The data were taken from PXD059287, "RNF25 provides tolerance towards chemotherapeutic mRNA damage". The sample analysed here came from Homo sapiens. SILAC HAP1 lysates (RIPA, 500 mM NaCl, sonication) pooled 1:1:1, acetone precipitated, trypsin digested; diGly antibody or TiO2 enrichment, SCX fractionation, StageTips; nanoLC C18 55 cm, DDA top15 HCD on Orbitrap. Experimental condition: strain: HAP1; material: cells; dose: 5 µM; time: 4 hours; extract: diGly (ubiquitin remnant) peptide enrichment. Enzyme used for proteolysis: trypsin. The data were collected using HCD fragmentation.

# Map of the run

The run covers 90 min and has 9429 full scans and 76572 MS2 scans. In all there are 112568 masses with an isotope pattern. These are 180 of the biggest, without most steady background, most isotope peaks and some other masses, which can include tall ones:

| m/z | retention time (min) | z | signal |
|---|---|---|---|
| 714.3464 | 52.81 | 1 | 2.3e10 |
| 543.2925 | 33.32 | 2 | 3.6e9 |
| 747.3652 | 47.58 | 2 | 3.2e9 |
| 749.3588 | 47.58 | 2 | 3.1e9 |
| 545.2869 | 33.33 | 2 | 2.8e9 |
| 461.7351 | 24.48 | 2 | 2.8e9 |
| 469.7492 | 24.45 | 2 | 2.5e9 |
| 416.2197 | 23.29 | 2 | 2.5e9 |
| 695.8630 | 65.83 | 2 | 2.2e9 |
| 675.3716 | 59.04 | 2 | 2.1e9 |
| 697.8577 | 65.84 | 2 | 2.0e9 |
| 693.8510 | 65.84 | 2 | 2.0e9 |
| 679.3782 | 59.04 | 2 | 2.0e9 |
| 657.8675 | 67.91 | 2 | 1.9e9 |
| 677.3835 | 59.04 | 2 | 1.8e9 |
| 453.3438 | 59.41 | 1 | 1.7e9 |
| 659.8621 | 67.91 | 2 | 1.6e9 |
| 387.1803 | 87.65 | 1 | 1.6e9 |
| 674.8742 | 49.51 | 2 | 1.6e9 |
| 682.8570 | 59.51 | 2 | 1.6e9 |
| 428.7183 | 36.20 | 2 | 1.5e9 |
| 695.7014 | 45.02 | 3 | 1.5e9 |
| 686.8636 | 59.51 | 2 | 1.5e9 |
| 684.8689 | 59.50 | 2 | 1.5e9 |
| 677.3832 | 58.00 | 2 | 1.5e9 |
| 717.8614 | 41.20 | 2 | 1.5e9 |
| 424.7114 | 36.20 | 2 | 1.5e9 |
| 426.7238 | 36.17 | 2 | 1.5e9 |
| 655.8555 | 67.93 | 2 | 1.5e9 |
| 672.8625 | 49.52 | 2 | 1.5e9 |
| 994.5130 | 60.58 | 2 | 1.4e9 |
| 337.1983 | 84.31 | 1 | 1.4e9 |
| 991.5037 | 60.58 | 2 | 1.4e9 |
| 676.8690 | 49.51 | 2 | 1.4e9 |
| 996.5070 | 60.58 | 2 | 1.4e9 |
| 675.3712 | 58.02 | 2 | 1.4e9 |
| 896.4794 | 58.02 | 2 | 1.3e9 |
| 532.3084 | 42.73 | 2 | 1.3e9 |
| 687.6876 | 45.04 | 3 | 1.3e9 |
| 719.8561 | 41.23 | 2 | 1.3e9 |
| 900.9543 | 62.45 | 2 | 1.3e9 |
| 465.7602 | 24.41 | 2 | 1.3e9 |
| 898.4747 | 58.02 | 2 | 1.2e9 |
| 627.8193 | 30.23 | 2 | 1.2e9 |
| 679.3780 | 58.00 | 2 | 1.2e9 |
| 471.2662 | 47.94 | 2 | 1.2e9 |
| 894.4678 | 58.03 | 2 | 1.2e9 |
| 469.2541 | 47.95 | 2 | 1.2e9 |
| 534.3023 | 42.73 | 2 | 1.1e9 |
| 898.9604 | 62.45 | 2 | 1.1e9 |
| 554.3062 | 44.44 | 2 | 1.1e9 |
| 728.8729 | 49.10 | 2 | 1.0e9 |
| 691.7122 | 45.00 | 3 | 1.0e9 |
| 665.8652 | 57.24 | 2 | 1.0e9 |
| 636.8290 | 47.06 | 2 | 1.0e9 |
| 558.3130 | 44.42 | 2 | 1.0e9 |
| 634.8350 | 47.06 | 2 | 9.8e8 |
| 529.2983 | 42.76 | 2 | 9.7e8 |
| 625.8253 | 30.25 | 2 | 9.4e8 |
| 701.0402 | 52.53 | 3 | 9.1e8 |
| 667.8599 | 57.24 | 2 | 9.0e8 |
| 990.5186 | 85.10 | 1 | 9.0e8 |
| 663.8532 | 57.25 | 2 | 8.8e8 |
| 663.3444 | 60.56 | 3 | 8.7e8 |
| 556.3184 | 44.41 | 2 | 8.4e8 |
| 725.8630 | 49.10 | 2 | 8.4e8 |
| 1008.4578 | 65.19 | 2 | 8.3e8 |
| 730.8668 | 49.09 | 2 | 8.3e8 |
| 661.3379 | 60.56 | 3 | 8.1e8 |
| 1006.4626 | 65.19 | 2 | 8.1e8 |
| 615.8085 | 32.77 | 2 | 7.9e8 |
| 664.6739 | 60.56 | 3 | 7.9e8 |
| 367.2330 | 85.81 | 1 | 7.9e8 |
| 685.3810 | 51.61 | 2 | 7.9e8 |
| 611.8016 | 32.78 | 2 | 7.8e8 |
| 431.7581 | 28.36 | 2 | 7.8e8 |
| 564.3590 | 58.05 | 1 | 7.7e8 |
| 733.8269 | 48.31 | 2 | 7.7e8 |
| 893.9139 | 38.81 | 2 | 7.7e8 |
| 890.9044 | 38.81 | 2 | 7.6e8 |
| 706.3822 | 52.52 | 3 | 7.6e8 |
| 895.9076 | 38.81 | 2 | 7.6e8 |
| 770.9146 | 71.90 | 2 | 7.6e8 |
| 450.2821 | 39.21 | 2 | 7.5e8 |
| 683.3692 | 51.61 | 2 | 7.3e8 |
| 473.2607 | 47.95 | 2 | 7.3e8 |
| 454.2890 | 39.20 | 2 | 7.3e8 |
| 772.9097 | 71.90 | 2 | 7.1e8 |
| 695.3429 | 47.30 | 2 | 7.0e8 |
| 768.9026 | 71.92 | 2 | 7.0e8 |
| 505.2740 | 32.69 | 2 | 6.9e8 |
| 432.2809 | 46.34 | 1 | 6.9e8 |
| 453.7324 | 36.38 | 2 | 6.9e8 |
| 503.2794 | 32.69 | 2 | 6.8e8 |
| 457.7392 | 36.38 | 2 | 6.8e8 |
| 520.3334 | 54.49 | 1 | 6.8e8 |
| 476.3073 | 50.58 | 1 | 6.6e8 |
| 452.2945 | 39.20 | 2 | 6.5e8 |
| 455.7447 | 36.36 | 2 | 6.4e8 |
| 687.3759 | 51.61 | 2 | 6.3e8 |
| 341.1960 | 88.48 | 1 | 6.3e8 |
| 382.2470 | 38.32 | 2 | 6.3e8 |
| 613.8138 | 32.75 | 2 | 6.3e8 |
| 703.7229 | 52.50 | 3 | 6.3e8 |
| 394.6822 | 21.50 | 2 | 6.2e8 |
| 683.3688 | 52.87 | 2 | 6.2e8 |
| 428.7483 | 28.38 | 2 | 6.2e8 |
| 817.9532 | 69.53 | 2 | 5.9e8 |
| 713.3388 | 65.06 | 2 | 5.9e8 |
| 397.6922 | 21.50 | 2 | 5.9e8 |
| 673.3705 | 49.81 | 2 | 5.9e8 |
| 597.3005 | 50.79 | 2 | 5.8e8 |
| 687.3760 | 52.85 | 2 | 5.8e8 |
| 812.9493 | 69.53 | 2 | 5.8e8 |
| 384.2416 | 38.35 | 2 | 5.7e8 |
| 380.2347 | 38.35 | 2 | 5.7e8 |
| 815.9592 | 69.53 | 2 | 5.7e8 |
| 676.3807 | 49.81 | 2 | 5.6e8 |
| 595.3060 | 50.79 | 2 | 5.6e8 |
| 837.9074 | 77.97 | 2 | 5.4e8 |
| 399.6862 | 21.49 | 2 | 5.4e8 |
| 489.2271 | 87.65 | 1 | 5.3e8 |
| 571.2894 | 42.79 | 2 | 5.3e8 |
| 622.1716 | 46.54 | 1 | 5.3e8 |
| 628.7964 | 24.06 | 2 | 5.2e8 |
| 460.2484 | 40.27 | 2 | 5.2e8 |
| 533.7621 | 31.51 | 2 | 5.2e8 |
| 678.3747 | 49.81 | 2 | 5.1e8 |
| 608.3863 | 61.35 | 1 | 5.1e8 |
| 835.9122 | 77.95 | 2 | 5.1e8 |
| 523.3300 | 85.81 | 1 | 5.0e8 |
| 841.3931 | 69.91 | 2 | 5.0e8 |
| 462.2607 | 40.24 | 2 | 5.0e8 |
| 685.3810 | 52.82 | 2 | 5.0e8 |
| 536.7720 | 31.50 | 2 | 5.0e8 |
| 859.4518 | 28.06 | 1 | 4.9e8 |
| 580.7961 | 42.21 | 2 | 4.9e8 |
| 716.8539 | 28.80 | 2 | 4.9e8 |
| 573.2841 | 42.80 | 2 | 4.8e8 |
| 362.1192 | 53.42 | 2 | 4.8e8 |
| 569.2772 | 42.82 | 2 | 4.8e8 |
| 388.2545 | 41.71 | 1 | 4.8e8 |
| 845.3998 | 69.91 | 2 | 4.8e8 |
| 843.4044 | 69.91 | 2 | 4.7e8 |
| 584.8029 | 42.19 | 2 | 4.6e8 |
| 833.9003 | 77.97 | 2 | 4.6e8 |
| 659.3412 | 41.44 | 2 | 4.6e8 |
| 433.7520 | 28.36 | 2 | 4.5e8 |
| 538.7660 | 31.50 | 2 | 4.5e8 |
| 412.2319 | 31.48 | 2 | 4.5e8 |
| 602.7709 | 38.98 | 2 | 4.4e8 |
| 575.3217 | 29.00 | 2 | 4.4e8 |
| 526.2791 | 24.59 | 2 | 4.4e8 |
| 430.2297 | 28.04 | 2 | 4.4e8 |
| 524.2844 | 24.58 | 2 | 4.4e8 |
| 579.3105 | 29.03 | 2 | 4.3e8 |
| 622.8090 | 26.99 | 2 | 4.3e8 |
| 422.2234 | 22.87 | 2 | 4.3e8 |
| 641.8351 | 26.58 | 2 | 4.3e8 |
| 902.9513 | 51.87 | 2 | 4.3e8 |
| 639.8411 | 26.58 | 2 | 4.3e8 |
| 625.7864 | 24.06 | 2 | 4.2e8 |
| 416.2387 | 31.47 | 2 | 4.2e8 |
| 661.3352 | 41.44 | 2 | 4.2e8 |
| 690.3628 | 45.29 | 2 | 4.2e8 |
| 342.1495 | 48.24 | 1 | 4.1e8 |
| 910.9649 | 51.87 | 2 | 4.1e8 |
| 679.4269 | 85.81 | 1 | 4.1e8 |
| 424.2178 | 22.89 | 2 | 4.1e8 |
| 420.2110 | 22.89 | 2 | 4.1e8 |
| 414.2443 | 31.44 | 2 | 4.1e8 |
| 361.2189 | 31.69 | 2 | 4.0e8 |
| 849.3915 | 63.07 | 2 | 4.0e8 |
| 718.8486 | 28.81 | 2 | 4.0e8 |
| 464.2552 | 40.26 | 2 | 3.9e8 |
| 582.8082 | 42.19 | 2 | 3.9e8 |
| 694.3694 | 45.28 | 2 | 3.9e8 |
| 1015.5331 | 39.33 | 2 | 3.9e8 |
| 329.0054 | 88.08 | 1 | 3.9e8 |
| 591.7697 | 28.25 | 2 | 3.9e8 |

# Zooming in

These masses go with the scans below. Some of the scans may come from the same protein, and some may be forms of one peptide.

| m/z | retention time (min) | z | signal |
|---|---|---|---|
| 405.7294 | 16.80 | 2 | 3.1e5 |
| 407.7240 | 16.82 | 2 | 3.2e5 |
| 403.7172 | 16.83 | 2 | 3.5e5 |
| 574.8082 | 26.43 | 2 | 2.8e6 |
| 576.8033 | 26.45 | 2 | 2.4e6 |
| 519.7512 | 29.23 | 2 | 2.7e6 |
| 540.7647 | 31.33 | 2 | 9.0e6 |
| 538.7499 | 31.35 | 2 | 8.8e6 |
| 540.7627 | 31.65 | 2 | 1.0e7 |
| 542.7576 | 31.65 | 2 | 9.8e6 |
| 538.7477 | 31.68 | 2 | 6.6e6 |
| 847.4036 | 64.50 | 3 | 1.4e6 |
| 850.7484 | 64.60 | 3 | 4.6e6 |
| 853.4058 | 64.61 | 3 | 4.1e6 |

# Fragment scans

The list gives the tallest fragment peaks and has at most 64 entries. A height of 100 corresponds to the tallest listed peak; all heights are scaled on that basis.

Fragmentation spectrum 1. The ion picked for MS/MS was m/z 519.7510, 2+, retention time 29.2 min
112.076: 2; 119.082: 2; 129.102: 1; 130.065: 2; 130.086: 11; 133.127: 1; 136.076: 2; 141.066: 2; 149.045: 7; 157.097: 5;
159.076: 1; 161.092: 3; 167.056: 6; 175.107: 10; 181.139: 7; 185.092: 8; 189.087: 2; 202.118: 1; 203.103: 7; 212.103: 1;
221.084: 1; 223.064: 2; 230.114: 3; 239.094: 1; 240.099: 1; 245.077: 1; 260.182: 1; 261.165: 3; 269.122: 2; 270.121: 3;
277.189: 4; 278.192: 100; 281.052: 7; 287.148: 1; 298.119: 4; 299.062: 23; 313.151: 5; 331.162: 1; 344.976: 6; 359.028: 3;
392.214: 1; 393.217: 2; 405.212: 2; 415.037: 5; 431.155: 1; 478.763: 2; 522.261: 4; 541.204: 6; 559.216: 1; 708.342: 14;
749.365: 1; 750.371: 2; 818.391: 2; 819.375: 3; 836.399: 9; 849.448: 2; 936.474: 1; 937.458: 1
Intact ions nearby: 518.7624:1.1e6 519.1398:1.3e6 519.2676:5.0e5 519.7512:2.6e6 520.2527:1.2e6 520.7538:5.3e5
Best candidate: ESMGK[GG]TSGK
Estimated confidence: outside chance
Labelled peaks:
m/z 392.214: y(4)
m/z 129.102: y(1)-H2O
m/z 130.086: y(1)-NH3
m/z 189.087: a(2)

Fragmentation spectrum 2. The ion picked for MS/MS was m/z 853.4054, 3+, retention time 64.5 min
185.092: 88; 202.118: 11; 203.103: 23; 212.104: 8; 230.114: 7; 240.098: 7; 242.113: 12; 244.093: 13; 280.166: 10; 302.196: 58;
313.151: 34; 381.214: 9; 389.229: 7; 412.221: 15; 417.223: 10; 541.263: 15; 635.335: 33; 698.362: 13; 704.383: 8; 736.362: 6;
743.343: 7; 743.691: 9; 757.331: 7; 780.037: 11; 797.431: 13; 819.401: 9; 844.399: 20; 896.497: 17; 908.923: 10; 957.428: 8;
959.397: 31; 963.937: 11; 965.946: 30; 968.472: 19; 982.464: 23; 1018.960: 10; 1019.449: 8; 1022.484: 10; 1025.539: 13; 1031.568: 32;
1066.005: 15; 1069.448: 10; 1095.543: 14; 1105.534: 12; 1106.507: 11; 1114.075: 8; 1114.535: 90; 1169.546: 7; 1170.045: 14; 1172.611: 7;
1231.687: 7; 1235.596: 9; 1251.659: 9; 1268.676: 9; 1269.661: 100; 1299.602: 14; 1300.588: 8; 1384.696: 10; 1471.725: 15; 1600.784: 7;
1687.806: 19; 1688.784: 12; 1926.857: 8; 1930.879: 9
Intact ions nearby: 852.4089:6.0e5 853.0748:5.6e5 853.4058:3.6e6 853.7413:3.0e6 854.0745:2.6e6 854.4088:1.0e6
Best candidate: TTQPSINESESDPFEVVR[Label:13C(6)15N(4)]DDFK[Label:13C(6)15N(2)]
Estimated confidence: secure
Labelled peaks:
m/z 302.196: y(2)
m/z 417.223: y(3)
m/z 698.362: y(5)
m/z 797.431: y(6)
m/z 896.497: y(7)
m/z 1025.539: y(8)
m/z 1172.611: y(9)
m/z 1269.661: y(10)
m/z 635.335: y(10)++
m/z 1384.696: y(11)
m/z 1471.725: y(12)
m/z 736.362: y(12)++
m/z 1600.784: y(13)
m/z 1687.806: y(14)
m/z 844.399: y(14)++
m/z 908.923: y(15)++
m/z 1930.879: y(16)
m/z 965.946: y(16)++
m/z 1022.484: y(17)++
m/z 1066.005: y(18)++
m/z 1114.535: y(19)++
m/z 203.103: b(2)
m/z 1251.659: y(10)-H2O
m/z 957.428: y(16)-NH3++
m/z 1105.534: y(19)-H2O++
m/z 1169.546: y(20)-H2O++
m/z 1170.045: y(20)-NH3++
m/z 185.092: b(2)-H2O
m/z 313.151: b(3)-H2O
m/z 202.118: internal-TQ-CO
m/z 212.104: internal-TQ-H2O
m/z 230.114: internal-TQ
m/z 244.093: internal-NE
m/z 381.214: internal-VR[Label:13C(6)15N(4)]D
m/z 412.221: internal-PSIN
m/z 541.263: internal-PSINE

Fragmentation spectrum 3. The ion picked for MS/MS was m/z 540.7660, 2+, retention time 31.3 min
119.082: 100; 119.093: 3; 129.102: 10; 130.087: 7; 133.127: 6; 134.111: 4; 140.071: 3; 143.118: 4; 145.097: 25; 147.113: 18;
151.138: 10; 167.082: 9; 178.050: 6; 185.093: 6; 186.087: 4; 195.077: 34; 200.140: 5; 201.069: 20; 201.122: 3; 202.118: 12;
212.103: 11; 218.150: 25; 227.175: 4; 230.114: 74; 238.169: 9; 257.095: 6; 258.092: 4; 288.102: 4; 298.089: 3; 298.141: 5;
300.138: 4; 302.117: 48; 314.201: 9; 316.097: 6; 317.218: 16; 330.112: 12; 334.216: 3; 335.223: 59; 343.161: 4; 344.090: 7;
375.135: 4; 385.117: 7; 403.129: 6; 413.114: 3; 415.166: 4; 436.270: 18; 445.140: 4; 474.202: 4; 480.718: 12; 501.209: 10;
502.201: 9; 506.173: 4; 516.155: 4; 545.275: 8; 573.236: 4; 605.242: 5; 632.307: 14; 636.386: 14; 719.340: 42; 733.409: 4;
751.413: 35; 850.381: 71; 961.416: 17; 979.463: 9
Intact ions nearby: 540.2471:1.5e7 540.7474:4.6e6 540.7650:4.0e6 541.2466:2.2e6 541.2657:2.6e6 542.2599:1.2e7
Best candidate: TC[+125.0477]DSITPSK[+4.0251]
Estimated confidence: probable
Labelled peaks:
m/z 151.138: y(1)
m/z 238.169: y(2)
m/z 335.223: y(3)
m/z 436.270: y(4)
m/z 636.386: y(6)
m/z 751.413: y(7)
m/z 979.463: y(8)
m/z 330.112: b(2)
m/z 445.140: b(3)
m/z 133.127: y(1)-H2O
m/z 134.111: y(1)-NH3
m/z 733.409: y(7)-H2O
m/z 302.117: a(2)

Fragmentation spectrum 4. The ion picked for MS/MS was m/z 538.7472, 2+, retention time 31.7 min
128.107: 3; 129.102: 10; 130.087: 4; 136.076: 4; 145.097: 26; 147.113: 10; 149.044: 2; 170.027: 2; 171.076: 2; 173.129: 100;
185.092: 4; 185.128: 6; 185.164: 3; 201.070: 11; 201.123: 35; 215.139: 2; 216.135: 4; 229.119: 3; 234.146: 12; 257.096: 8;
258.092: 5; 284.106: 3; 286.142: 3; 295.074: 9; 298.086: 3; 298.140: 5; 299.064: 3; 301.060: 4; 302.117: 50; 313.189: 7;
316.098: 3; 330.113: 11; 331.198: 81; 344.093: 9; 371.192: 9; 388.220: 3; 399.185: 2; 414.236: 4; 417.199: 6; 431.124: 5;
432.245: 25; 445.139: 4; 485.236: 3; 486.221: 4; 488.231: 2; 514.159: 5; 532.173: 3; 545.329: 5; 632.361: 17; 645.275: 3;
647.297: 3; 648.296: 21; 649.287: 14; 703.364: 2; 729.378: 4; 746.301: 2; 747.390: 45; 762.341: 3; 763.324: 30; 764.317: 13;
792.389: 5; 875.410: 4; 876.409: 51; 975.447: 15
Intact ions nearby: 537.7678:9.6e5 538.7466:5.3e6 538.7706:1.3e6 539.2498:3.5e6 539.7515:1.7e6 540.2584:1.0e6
Against scan 3, this peptide measures about 4.04 Da lighter. The peaks in common include scan 3's b(2) and b(3). Moved by the same mass: that scan's y(6) to 632.361, y(7) to 747.390, y(8) to 975.447.
Best candidate: TC[+125.0477]DSITPSK
Estimated confidence: probable
Labelled peaks:
m/z 147.113: y(1)
m/z 234.146: y(2)
m/z 331.198: y(3)
m/z 432.245: y(4)
m/z 545.329: y(5)
m/z 632.361: y(6)
m/z 747.390: y(7)
m/z 975.447: y(8)
m/z 488.231: y(8)++
m/z 330.113: b(2)
m/z 445.139: b(3)
m/z 532.173: b(4)
m/z 746.301: b(6)
m/z 129.102: y(1)-H2O
m/z 130.087: y(1)-NH3
m/z 216.135: y(2)-H2O
m/z 313.189: y(3)-H2O
m/z 414.236: y(4)-H2O
m/z 729.378: y(7)-H2O
m/z 514.159: b(4)-H2O
m/z 302.117: a(2)
m/z 173.129: internal-SI-CO
m/z 185.092: internal-PS
m/z 201.123: internal-SI
m/z 215.139: internal-IT
m/z 286.142: internal-TPS
m/z 316.098: internal-C[+125.0477]D-CO
m/z 344.093: internal-C[+125.0477]D
m/z 417.199: internal-DSIT
m/z 431.124: internal-C[+125.0477]DS

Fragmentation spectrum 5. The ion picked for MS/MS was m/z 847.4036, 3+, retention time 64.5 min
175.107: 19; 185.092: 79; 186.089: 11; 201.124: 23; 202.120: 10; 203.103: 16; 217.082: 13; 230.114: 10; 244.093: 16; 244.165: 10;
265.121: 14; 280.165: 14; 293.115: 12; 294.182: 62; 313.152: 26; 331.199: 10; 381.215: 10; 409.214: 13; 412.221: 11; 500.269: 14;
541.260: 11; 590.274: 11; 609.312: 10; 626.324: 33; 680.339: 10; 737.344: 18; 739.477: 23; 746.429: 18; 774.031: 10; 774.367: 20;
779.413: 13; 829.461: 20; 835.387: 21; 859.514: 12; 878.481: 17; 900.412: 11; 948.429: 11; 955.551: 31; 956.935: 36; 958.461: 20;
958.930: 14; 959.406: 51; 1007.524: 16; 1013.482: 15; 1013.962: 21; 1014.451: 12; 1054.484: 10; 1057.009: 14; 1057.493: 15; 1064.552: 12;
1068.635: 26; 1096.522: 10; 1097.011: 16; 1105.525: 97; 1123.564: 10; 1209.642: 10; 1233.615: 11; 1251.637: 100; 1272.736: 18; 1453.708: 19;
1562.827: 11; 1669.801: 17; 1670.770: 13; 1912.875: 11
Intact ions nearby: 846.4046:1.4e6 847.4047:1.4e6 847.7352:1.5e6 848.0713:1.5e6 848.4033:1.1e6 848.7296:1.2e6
Compared with scan 2, the neutral mass is about 18.01 Da lighter. The peaks in common include scan 2's b(2). Shifted by that mass, divided by the ion's charge: that scan's y(6) to 779.413, y(7) to 878.481, y(8) to 1007.524, y(10) to 1251.637, y(10)++ to 626.324.
Best candidate: TTQPSINESESDPFEVVRDDFK
Estimated confidence: secure
Labelled peaks:
m/z 294.182: y(2)
m/z 409.214: y(3)
m/z 680.339: y(5)
m/z 779.413: y(6)
m/z 878.481: y(7)
m/z 1007.524: y(8)
m/z 1251.637: y(10)
m/z 626.324: y(10)++
m/z 1453.708: y(12)
m/z 1669.801: y(14)
m/z 835.387: y(14)++
m/z 1912.875: y(16)
m/z 956.935: y(16)++
m/z 1013.482: y(17)++
m/z 1057.009: y(18)++
m/z 1105.525: y(19)++
m/z 203.103: b(2)
m/z 958.461: b(9)
m/z 1233.615: y(10)-H2O
m/z 948.429: y(16)-NH3++
m/z 1096.522: y(19)-H2O++
m/z 1097.011: y(19)-NH3++
m/z 185.092: b(2)-H2O
m/z 313.152: b(3)-H2O
m/z 1057.493: b(19)-H2O++
m/z 175.107: a(2)
m/z 201.124: internal-SI
m/z 202.120: internal-TQ-CO
m/z 217.082: internal-ES
m/z 230.114: internal-TQ
m/z 244.093: internal-NE
m/z 412.221: internal-PSIN

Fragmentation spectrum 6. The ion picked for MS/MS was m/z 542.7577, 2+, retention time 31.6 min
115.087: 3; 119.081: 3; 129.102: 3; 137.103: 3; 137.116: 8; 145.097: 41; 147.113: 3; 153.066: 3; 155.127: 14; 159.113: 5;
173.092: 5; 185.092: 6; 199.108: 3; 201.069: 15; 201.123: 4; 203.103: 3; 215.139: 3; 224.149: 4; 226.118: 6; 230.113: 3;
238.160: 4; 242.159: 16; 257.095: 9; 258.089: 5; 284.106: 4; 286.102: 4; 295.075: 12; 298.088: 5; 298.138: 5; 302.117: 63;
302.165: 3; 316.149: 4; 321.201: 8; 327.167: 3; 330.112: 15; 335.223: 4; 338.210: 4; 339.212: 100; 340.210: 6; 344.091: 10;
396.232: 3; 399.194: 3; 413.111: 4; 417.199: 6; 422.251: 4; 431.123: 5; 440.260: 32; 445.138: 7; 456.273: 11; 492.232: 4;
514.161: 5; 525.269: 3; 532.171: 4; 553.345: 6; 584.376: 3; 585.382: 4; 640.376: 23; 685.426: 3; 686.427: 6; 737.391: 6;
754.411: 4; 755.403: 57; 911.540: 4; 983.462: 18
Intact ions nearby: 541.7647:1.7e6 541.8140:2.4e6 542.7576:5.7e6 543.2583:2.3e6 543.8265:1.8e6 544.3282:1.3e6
Against scan 4, the neutral mass is about 8.02 Da heavier. Shared peaks include that scan's b(2), b(3) and b(4). Shifted by that mass: scan 4's y(3) to 339.212, y(4) to 440.260, y(5) to 553.345, y(6) to 640.376, y(7) to 755.403.
Best candidate: TC[+125.0477]DSITPSK[+8.0142]
Estimated confidence: probable
Labelled peaks:
m/z 155.127: y(1)
m/z 242.159: y(2)
m/z 339.212: y(3)
m/z 440.260: y(4)
m/z 553.345: y(5)
m/z 640.376: y(6)
m/z 755.403: y(7)
m/z 983.462: y(8)
m/z 492.232: y(8)++
m/z 330.112: b(2)
m/z 445.138: b(3)
m/z 532.171: b(4)
m/z 137.116: y(1)-H2O
m/z 224.149: y(2)-H2O
m/z 321.201: y(3)-H2O
m/z 422.251: y(4)-H2O
m/z 737.391: y(7)-H2O
m/z 514.161: b(4)-H2O
m/z 302.117: a(2)
m/z 185.092: internal-PS
m/z 199.108: internal-TP
m/z 201.123: internal-SI
m/z 215.139: internal-IT
m/z 298.138: internal-DSI-H2O
m/z 316.149: internal-DSI
m/z 344.091: internal-C[+125.0477]D
m/z 413.111: internal-C[+125.0477]DS-H2O
m/z 417.199: internal-DSIT
m/z 431.123: internal-C[+125.0477]DS

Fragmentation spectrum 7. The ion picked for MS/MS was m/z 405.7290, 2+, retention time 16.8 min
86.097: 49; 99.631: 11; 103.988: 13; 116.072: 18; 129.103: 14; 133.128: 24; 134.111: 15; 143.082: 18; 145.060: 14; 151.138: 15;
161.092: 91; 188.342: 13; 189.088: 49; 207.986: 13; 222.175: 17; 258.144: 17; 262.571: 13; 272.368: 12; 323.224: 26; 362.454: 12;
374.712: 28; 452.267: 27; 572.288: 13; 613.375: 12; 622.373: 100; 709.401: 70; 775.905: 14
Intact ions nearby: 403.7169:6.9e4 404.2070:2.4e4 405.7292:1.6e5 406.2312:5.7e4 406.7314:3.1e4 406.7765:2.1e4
Best candidate: TSGLETAK[Label:2H(4)]
Estimated confidence: secure
Labelled peaks:
m/z 151.138: y(1)
m/z 222.175: y(2)
m/z 323.224: y(3)
m/z 452.267: y(4)
m/z 622.373: y(6)
m/z 709.401: y(7)
m/z 189.088: b(2)
m/z 133.128: y(1)-H2O
m/z 134.111: y(1)-NH3
m/z 161.092: a(2)
m/z 145.060: internal-SG
m/z 258.144: internal-SGL
m/z 86.097: L/I immonium

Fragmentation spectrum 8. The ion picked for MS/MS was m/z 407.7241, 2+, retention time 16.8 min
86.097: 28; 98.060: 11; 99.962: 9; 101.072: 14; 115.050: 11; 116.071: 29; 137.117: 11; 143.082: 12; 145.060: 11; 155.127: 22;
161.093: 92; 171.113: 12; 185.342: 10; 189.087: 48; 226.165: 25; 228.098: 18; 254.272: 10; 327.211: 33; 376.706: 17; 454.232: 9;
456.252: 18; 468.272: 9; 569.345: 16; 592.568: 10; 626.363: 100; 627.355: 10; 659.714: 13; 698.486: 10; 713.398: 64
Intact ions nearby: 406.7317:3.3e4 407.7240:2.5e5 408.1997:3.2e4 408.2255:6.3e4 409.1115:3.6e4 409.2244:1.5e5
Compared with scan 7, the neutral mass is about 3.99 Da heavier. The peaks in common include scan 7's b(2). Shifted by that mass: that scan's y(1) to 155.127, y(2) to 226.165, y(3) to 327.211, y(4) to 456.252, y(6) to 626.363.
Best candidate: TSGLETAK[Label:13C(6)15N(2)]
Estimated confidence: secure
Labelled peaks:
m/z 155.127: y(1)
m/z 226.165: y(2)
m/z 327.211: y(3)
m/z 456.252: y(4)
m/z 569.345: y(5)
m/z 626.363: y(6)
m/z 713.398: y(7)
m/z 189.087: b(2)
m/z 137.117: y(1)-H2O
m/z 228.098: b(3)-H2O
m/z 161.093: a(2)
m/z 145.060: internal-SG
m/z 171.113: internal-GL
m/z 86.097: L/I immonium

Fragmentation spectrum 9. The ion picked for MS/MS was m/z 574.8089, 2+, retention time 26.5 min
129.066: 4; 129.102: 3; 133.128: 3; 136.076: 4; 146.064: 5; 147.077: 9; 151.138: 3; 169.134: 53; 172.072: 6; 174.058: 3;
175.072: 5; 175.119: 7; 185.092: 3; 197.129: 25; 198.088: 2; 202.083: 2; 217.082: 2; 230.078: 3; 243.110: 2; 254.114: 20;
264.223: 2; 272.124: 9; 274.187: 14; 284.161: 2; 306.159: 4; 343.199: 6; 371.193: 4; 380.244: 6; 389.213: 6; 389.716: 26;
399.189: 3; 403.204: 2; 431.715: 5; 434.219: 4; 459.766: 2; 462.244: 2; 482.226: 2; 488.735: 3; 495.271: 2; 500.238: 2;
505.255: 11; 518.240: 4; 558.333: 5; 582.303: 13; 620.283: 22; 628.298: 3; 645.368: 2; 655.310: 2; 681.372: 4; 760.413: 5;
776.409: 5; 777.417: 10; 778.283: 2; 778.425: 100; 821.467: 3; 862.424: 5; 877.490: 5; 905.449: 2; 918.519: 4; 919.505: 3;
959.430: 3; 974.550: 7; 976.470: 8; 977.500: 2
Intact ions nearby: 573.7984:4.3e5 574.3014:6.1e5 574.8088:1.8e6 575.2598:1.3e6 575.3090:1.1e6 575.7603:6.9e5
Best candidate: SSPVPVSDTQK[Label:2H(4)]
Estimated confidence: secure
Labelled peaks:
m/z 151.138: y(1)
m/z 380.244: y(3)
m/z 495.271: y(4)
m/z 582.303: y(5)
m/z 681.372: y(6)
m/z 778.425: y(7)
m/z 389.716: y(7)++
m/z 877.490: y(8)
m/z 974.550: y(9)
m/z 175.072: b(2)
m/z 272.124: b(3)
m/z 371.193: b(4)
m/z 133.128: y(1)-H2O
m/z 760.413: y(7)-H2O
m/z 254.114: b(3)-H2O
m/z 147.077: a(2)
m/z 343.199: a(4)
m/z 169.134: internal-PV-CO
m/z 185.092: internal-SP
m/z 197.129: internal-PV
m/z 217.082: internal-DT
m/z 284.161: internal-SPV
m/z 399.189: internal-PVSD
m/z 500.238: internal-PVSDT
m/z 628.298: internal-PVSDTQ

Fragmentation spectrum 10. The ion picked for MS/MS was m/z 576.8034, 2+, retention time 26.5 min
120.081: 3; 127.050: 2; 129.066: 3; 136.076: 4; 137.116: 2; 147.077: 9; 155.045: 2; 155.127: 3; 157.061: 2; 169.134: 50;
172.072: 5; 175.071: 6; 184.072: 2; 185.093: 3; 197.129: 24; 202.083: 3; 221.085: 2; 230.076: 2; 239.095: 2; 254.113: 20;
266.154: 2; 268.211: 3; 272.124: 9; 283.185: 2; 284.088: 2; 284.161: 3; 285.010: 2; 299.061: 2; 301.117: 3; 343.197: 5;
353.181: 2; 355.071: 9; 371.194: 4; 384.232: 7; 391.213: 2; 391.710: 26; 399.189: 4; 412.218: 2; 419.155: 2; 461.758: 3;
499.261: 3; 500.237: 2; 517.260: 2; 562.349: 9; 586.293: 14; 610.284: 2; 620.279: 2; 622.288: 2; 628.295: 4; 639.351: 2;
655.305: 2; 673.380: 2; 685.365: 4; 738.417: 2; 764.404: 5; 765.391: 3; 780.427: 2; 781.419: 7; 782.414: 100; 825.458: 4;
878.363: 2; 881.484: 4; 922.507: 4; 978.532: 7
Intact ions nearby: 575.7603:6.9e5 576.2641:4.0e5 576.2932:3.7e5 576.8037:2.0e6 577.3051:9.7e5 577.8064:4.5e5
Relative to scan 9, the neutral mass is about 3.99 Da heavier. Recurring here: scan 9's b(2), b(3) and b(4). Moved by the same mass: that scan's y(1) to 155.127, y(3) to 384.232, y(4) to 499.261, y(5) to 586.293, y(6) to 685.365.
Best candidate: SSPVPVSDTQK[Label:13C(6)15N(2)]
Estimated confidence: secure
Labelled peaks:
m/z 155.127: y(1)
m/z 283.185: y(2)
m/z 384.232: y(3)
m/z 499.261: y(4)
m/z 586.293: y(5)
m/z 685.365: y(6)
m/z 782.414: y(7)
m/z 391.710: y(7)++
m/z 881.484: y(8)
m/z 978.532: y(9)
m/z 175.071: b(2)
m/z 272.124: b(3)
m/z 371.194: b(4)
m/z 137.116: y(1)-H2O
m/z 764.404: y(7)-H2O
m/z 765.391: y(7)-NH3
m/z 157.061: b(2)-H2O
m/z 254.113: b(3)-H2O
m/z 353.181: b(4)-H2O
m/z 147.077: a(2)
m/z 343.197: a(4)
m/z 169.134: internal-PV-CO
m/z 185.093: internal-SP
m/z 197.129: internal-PV
m/z 284.161: internal-SPV
m/z 399.189: internal-PVSD
m/z 500.237: internal-PVSDT
m/z 628.295: internal-PVSDTQ

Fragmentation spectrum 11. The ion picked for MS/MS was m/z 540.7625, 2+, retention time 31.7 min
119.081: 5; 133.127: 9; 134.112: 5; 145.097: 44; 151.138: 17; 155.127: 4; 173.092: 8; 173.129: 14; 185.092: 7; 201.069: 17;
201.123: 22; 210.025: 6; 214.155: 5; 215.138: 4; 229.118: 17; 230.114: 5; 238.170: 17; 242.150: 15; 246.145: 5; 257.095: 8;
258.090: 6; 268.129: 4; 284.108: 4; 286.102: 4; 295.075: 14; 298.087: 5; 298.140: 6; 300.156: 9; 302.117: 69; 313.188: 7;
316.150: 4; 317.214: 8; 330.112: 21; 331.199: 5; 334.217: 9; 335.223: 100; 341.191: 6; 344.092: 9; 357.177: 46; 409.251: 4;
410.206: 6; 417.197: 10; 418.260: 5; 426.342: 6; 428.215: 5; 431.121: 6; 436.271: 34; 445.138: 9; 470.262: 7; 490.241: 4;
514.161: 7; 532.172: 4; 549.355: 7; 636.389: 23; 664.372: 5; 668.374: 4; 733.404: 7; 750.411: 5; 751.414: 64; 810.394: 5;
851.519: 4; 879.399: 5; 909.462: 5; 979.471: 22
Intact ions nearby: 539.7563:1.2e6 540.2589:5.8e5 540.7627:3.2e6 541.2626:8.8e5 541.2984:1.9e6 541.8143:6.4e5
Same precursor as scan 3 and at about the same time. Shared peaks include that scan's b(3), y(1), y(2), y(3), y(4), y(6), y(7) and y(8).
Best candidate: TC[+125.0477]DSITPSK[+4.0251]
Estimated confidence: probable
Labelled peaks:
m/z 151.138: y(1)
m/z 238.170: y(2)
m/z 335.223: y(3)
m/z 436.271: y(4)
m/z 549.355: y(5)
m/z 636.389: y(6)
m/z 751.414: y(7)
m/z 979.471: y(8)
m/z 490.241: y(8)++
m/z 330.112: b(2)
m/z 445.138: b(3)
m/z 532.172: b(4)
m/z 133.127: y(1)-H2O
m/z 134.112: y(1)-NH3
m/z 317.214: y(3)-H2O
m/z 418.260: y(4)-H2O
m/z 733.404: y(7)-H2O
m/z 514.161: b(4)-H2O
m/z 302.117: a(2)
m/z 173.129: internal-SI-CO
m/z 185.092: internal-PS
m/z 201.123: internal-SI
m/z 215.138: internal-IT
m/z 298.140: internal-DSI-H2O
m/z 316.150: internal-DSI
m/z 344.092: internal-C[+125.0477]D
m/z 417.197: internal-DSIT
m/z 431.121: internal-C[+125.0477]DS

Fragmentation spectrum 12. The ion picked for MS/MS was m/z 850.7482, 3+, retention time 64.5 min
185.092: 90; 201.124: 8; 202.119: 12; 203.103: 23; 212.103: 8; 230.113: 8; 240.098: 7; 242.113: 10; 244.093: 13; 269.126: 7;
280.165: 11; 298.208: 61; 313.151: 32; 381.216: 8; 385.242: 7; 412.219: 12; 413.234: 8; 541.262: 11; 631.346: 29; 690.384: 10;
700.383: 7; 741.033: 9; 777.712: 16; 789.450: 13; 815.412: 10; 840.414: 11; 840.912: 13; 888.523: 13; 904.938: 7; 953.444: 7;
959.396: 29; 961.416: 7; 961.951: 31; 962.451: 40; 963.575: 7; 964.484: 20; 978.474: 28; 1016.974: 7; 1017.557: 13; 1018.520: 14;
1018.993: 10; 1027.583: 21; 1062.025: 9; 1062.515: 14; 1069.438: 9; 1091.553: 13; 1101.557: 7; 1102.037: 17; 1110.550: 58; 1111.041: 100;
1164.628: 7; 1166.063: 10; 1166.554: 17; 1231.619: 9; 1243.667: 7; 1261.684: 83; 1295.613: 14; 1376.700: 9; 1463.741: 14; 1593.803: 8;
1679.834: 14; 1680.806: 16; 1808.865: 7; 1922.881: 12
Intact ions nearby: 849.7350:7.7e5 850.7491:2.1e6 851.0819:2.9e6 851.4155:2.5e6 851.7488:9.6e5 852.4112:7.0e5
Compared with scan 5, the neutral mass is about 10.03 Da heavier. Recurring here: that scan's b(2). Moved by the same mass: scan 5's y(5) to 690.384, y(6) to 789.450, y(7) to 888.523, y(8) to 1017.557, y(10) to 1261.684.
Best candidate: TTQPSINESESDPFEVVR[Label:13C(6)]DDFK[Label:2H(4)]
Estimated confidence: secure
Labelled peaks:
m/z 298.208: y(2)
m/z 413.234: y(3)
m/z 690.384: y(5)
m/z 789.450: y(6)
m/z 888.523: y(7)
m/z 1017.557: y(8)
m/z 1164.628: y(9)
m/z 1261.684: y(10)
m/z 631.346: y(10)++
m/z 1376.700: y(11)
m/z 1463.741: y(12)
m/z 1679.834: y(14)
m/z 840.414: y(14)++
m/z 1808.865: y(15)
m/z 904.938: y(15)++
m/z 1922.881: y(16)
m/z 961.951: y(16)++
m/z 1062.025: y(18)++
m/z 1110.550: y(19)++
m/z 203.103: b(2)
m/z 1243.667: y(10)-H2O
m/z 953.444: y(16)-NH3++
m/z 1102.037: y(19)-NH3++
m/z 1166.063: y(20)-NH3++
m/z 185.092: b(2)-H2O
m/z 313.151: b(3)-H2O
m/z 201.124: internal-SI
m/z 202.119: internal-TQ-CO
m/z 212.103: internal-TQ-H2O
m/z 230.113: internal-TQ
m/z 244.093: internal-NE
m/z 412.219: internal-PSIN
m/z 541.262: internal-PSINE
m/z 840.912: y(14)++ iso1
m/z 962.451: y(16)++ iso1

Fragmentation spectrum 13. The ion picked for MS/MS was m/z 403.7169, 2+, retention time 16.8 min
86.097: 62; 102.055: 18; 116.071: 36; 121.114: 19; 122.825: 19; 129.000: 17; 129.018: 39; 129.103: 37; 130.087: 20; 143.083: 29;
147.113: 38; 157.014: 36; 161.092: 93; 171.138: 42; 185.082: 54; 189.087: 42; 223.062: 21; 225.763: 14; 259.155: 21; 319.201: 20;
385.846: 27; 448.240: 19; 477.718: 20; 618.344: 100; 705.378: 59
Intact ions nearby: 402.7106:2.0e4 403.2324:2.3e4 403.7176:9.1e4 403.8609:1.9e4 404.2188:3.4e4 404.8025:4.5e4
Against scan 7, the neutral mass is about 4.02 Da lighter. Recurring here: that scan's b(2). Moved by the same mass: that scan's y(1) to 147.113, y(3) to 319.201, y(4) to 448.240, y(6) to 618.344, y(7) to 705.378.
Best candidate: TSGLETAK
Estimated confidence: secure
Labelled peaks:
m/z 147.113: y(1)
m/z 319.201: y(3)
m/z 448.240: y(4)
m/z 618.344: y(6)
m/z 705.378: y(7)
m/z 189.087: b(2)
m/z 129.103: y(1)-H2O
m/z 130.087: y(1)-NH3
m/z 161.092: a(2)
m/z 86.097: L/I immonium
m/z 102.055: E immonium

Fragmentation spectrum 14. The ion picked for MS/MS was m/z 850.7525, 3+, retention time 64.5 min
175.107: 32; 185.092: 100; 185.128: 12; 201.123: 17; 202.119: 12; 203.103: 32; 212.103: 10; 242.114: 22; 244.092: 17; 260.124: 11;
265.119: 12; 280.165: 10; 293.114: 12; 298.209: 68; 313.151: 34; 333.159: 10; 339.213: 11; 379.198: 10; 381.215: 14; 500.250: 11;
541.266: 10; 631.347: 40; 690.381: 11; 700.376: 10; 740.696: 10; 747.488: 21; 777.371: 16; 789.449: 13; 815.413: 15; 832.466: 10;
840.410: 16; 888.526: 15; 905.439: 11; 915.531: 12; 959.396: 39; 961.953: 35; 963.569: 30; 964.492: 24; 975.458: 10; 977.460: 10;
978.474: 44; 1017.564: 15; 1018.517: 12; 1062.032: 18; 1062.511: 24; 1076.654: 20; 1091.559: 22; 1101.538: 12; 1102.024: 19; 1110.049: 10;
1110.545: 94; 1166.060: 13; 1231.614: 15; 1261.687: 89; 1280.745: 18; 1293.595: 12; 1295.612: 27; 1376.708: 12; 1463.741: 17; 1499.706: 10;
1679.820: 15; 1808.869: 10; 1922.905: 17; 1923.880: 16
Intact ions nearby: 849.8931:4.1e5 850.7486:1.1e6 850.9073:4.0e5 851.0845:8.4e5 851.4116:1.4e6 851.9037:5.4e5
The same precursor as scan 12 and at about the same time. The peaks in common include scan 12's y(12), y(14), y(14)++, y(15), y(16), y(16)++, y(18)++ and y(19)++.
Best candidate: TTQPSINESESDPFEVVR[Label:13C(6)]DDFK[Label:2H(4)]
Estimated confidence: secure
Labelled peaks:
m/z 298.209: y(2)
m/z 690.381: y(5)
m/z 789.449: y(6)
m/z 888.526: y(7)
m/z 1017.564: y(8)
m/z 1261.687: y(10)
m/z 631.347: y(10)++
m/z 1376.708: y(11)
m/z 1463.741: y(12)
m/z 1679.820: y(14)
m/z 840.410: y(14)++
m/z 1808.869: y(15)
m/z 1922.905: y(16)
m/z 961.953: y(16)++
m/z 1062.032: y(18)++
m/z 1110.545: y(19)++
m/z 740.696: y(19)+++
m/z 203.103: b(2)
m/z 1101.538: y(19)-H2O++
m/z 1102.024: y(19)-NH3++
m/z 1166.060: y(20)-NH3++
m/z 185.092: b(2)-H2O
m/z 313.151: b(3)-H2O
m/z 175.107: a(2)
m/z 201.123: internal-SI
m/z 244.092: internal-NE
m/z 541.266: internal-PSINE

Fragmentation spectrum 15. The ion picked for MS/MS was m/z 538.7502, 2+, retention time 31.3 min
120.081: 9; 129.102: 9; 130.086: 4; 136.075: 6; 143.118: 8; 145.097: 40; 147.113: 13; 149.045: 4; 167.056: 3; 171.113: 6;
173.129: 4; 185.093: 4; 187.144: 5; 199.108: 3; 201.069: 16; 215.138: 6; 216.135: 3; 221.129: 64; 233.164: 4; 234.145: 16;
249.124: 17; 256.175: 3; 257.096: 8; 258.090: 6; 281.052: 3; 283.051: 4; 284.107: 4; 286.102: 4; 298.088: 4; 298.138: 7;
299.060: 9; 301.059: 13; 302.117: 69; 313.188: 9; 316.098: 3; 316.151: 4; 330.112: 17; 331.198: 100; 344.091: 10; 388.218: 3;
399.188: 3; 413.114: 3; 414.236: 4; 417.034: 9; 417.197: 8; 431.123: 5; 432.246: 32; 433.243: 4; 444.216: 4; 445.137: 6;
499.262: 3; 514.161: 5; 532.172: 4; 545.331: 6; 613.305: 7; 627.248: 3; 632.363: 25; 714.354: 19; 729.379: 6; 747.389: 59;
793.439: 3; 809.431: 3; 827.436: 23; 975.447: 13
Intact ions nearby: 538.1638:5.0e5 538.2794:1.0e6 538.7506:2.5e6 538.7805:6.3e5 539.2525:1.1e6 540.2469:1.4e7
The same precursor as scan 4 and at about the same time. Recurring here: scan 4's y(1), y(2), y(3), y(4), y(5), y(6), y(7) and y(8).
Best candidate: TC[+125.0477]DSITPSK
Estimated confidence: probable
Labelled peaks:
m/z 147.113: y(1)
m/z 234.145: y(2)
m/z 331.198: y(3)
m/z 432.246: y(4)
m/z 545.331: y(5)
m/z 632.363: y(6)
m/z 747.389: y(7)
m/z 975.447: y(8)
m/z 330.112: b(2)
m/z 445.137: b(3)
m/z 532.172: b(4)
m/z 129.102: y(1)-H2O
m/z 130.086: y(1)-NH3
m/z 216.135: y(2)-H2O
m/z 313.188: y(3)-H2O
m/z 414.236: y(4)-H2O
m/z 729.379: y(7)-H2O
m/z 514.161: b(4)-H2O
m/z 627.248: b(5)-H2O
m/z 302.117: a(2)
m/z 171.113: internal-TP-CO
m/z 185.093: internal-PS
m/z 187.144: internal-IT-CO
m/z 199.108: internal-TP
m/z 215.138: internal-IT
m/z 298.138: internal-DSI-H2O
m/z 316.098: internal-C[+125.0477]D-CO
m/z 316.151: internal-DSI
m/z 344.091: internal-C[+125.0477]D
m/z 413.114: internal-C[+125.0477]DS-H2O
m/z 417.197: internal-DSIT
m/z 431.123: internal-C[+125.0477]DS

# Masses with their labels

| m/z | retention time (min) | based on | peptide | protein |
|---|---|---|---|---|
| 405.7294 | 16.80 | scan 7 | TSGLETAK[Label:2H(4)] | NOL8 |
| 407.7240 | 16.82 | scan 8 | TSGLETAK[Label:13C(6)15N(2)] | NOL8 |
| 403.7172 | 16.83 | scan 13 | TSGLETAK | NOL8 |
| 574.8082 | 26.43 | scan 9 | SSPVPVSDTQK[Label:2H(4)] | NOL8 |
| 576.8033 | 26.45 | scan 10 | SSPVPVSDTQK[Label:13C(6)15N(2)] | NOL8 |
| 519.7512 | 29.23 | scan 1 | ESMGK[GG]TSGK (only a guess) | NOL8, if the peptide is right |
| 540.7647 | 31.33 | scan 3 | TC[+125.0477]DSITPSK[+4.0251] | NOL8 |
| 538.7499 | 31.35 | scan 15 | TC[+125.0477]DSITPSK | NOL8 |
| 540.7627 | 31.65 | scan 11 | TC[+125.0477]DSITPSK[+4.0251] | NOL8 |
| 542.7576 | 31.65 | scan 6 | TC[+125.0477]DSITPSK[+8.0142] | NOL8 |
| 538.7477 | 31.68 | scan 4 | TC[+125.0477]DSITPSK | NOL8 |
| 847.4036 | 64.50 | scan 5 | TTQPSINESESDPFEVVRDDFK | NOL8 |
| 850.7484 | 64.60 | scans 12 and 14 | TTQPSINESESDPFEVVR[Label:13C(6)]DDFK[Label:2H(4)] | NOL8 |
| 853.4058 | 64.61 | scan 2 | TTQPSINESESDPFEVVR[Label:13C(6)15N(4)]DDFK[Label:13C(6)15N(2)] | NOL8 |

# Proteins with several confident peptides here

- Scans 2, 3, 4, 5, 6, 7, 8, 9, 10, 11, 12, 13, 14 and 15: 4 peptides of Nucleolar protein 8 (NOL8, Q76FK4). These scans cover residues 258-277, 285-292 and 321-342 of its 1167 residues. Scan 1 may belong here too.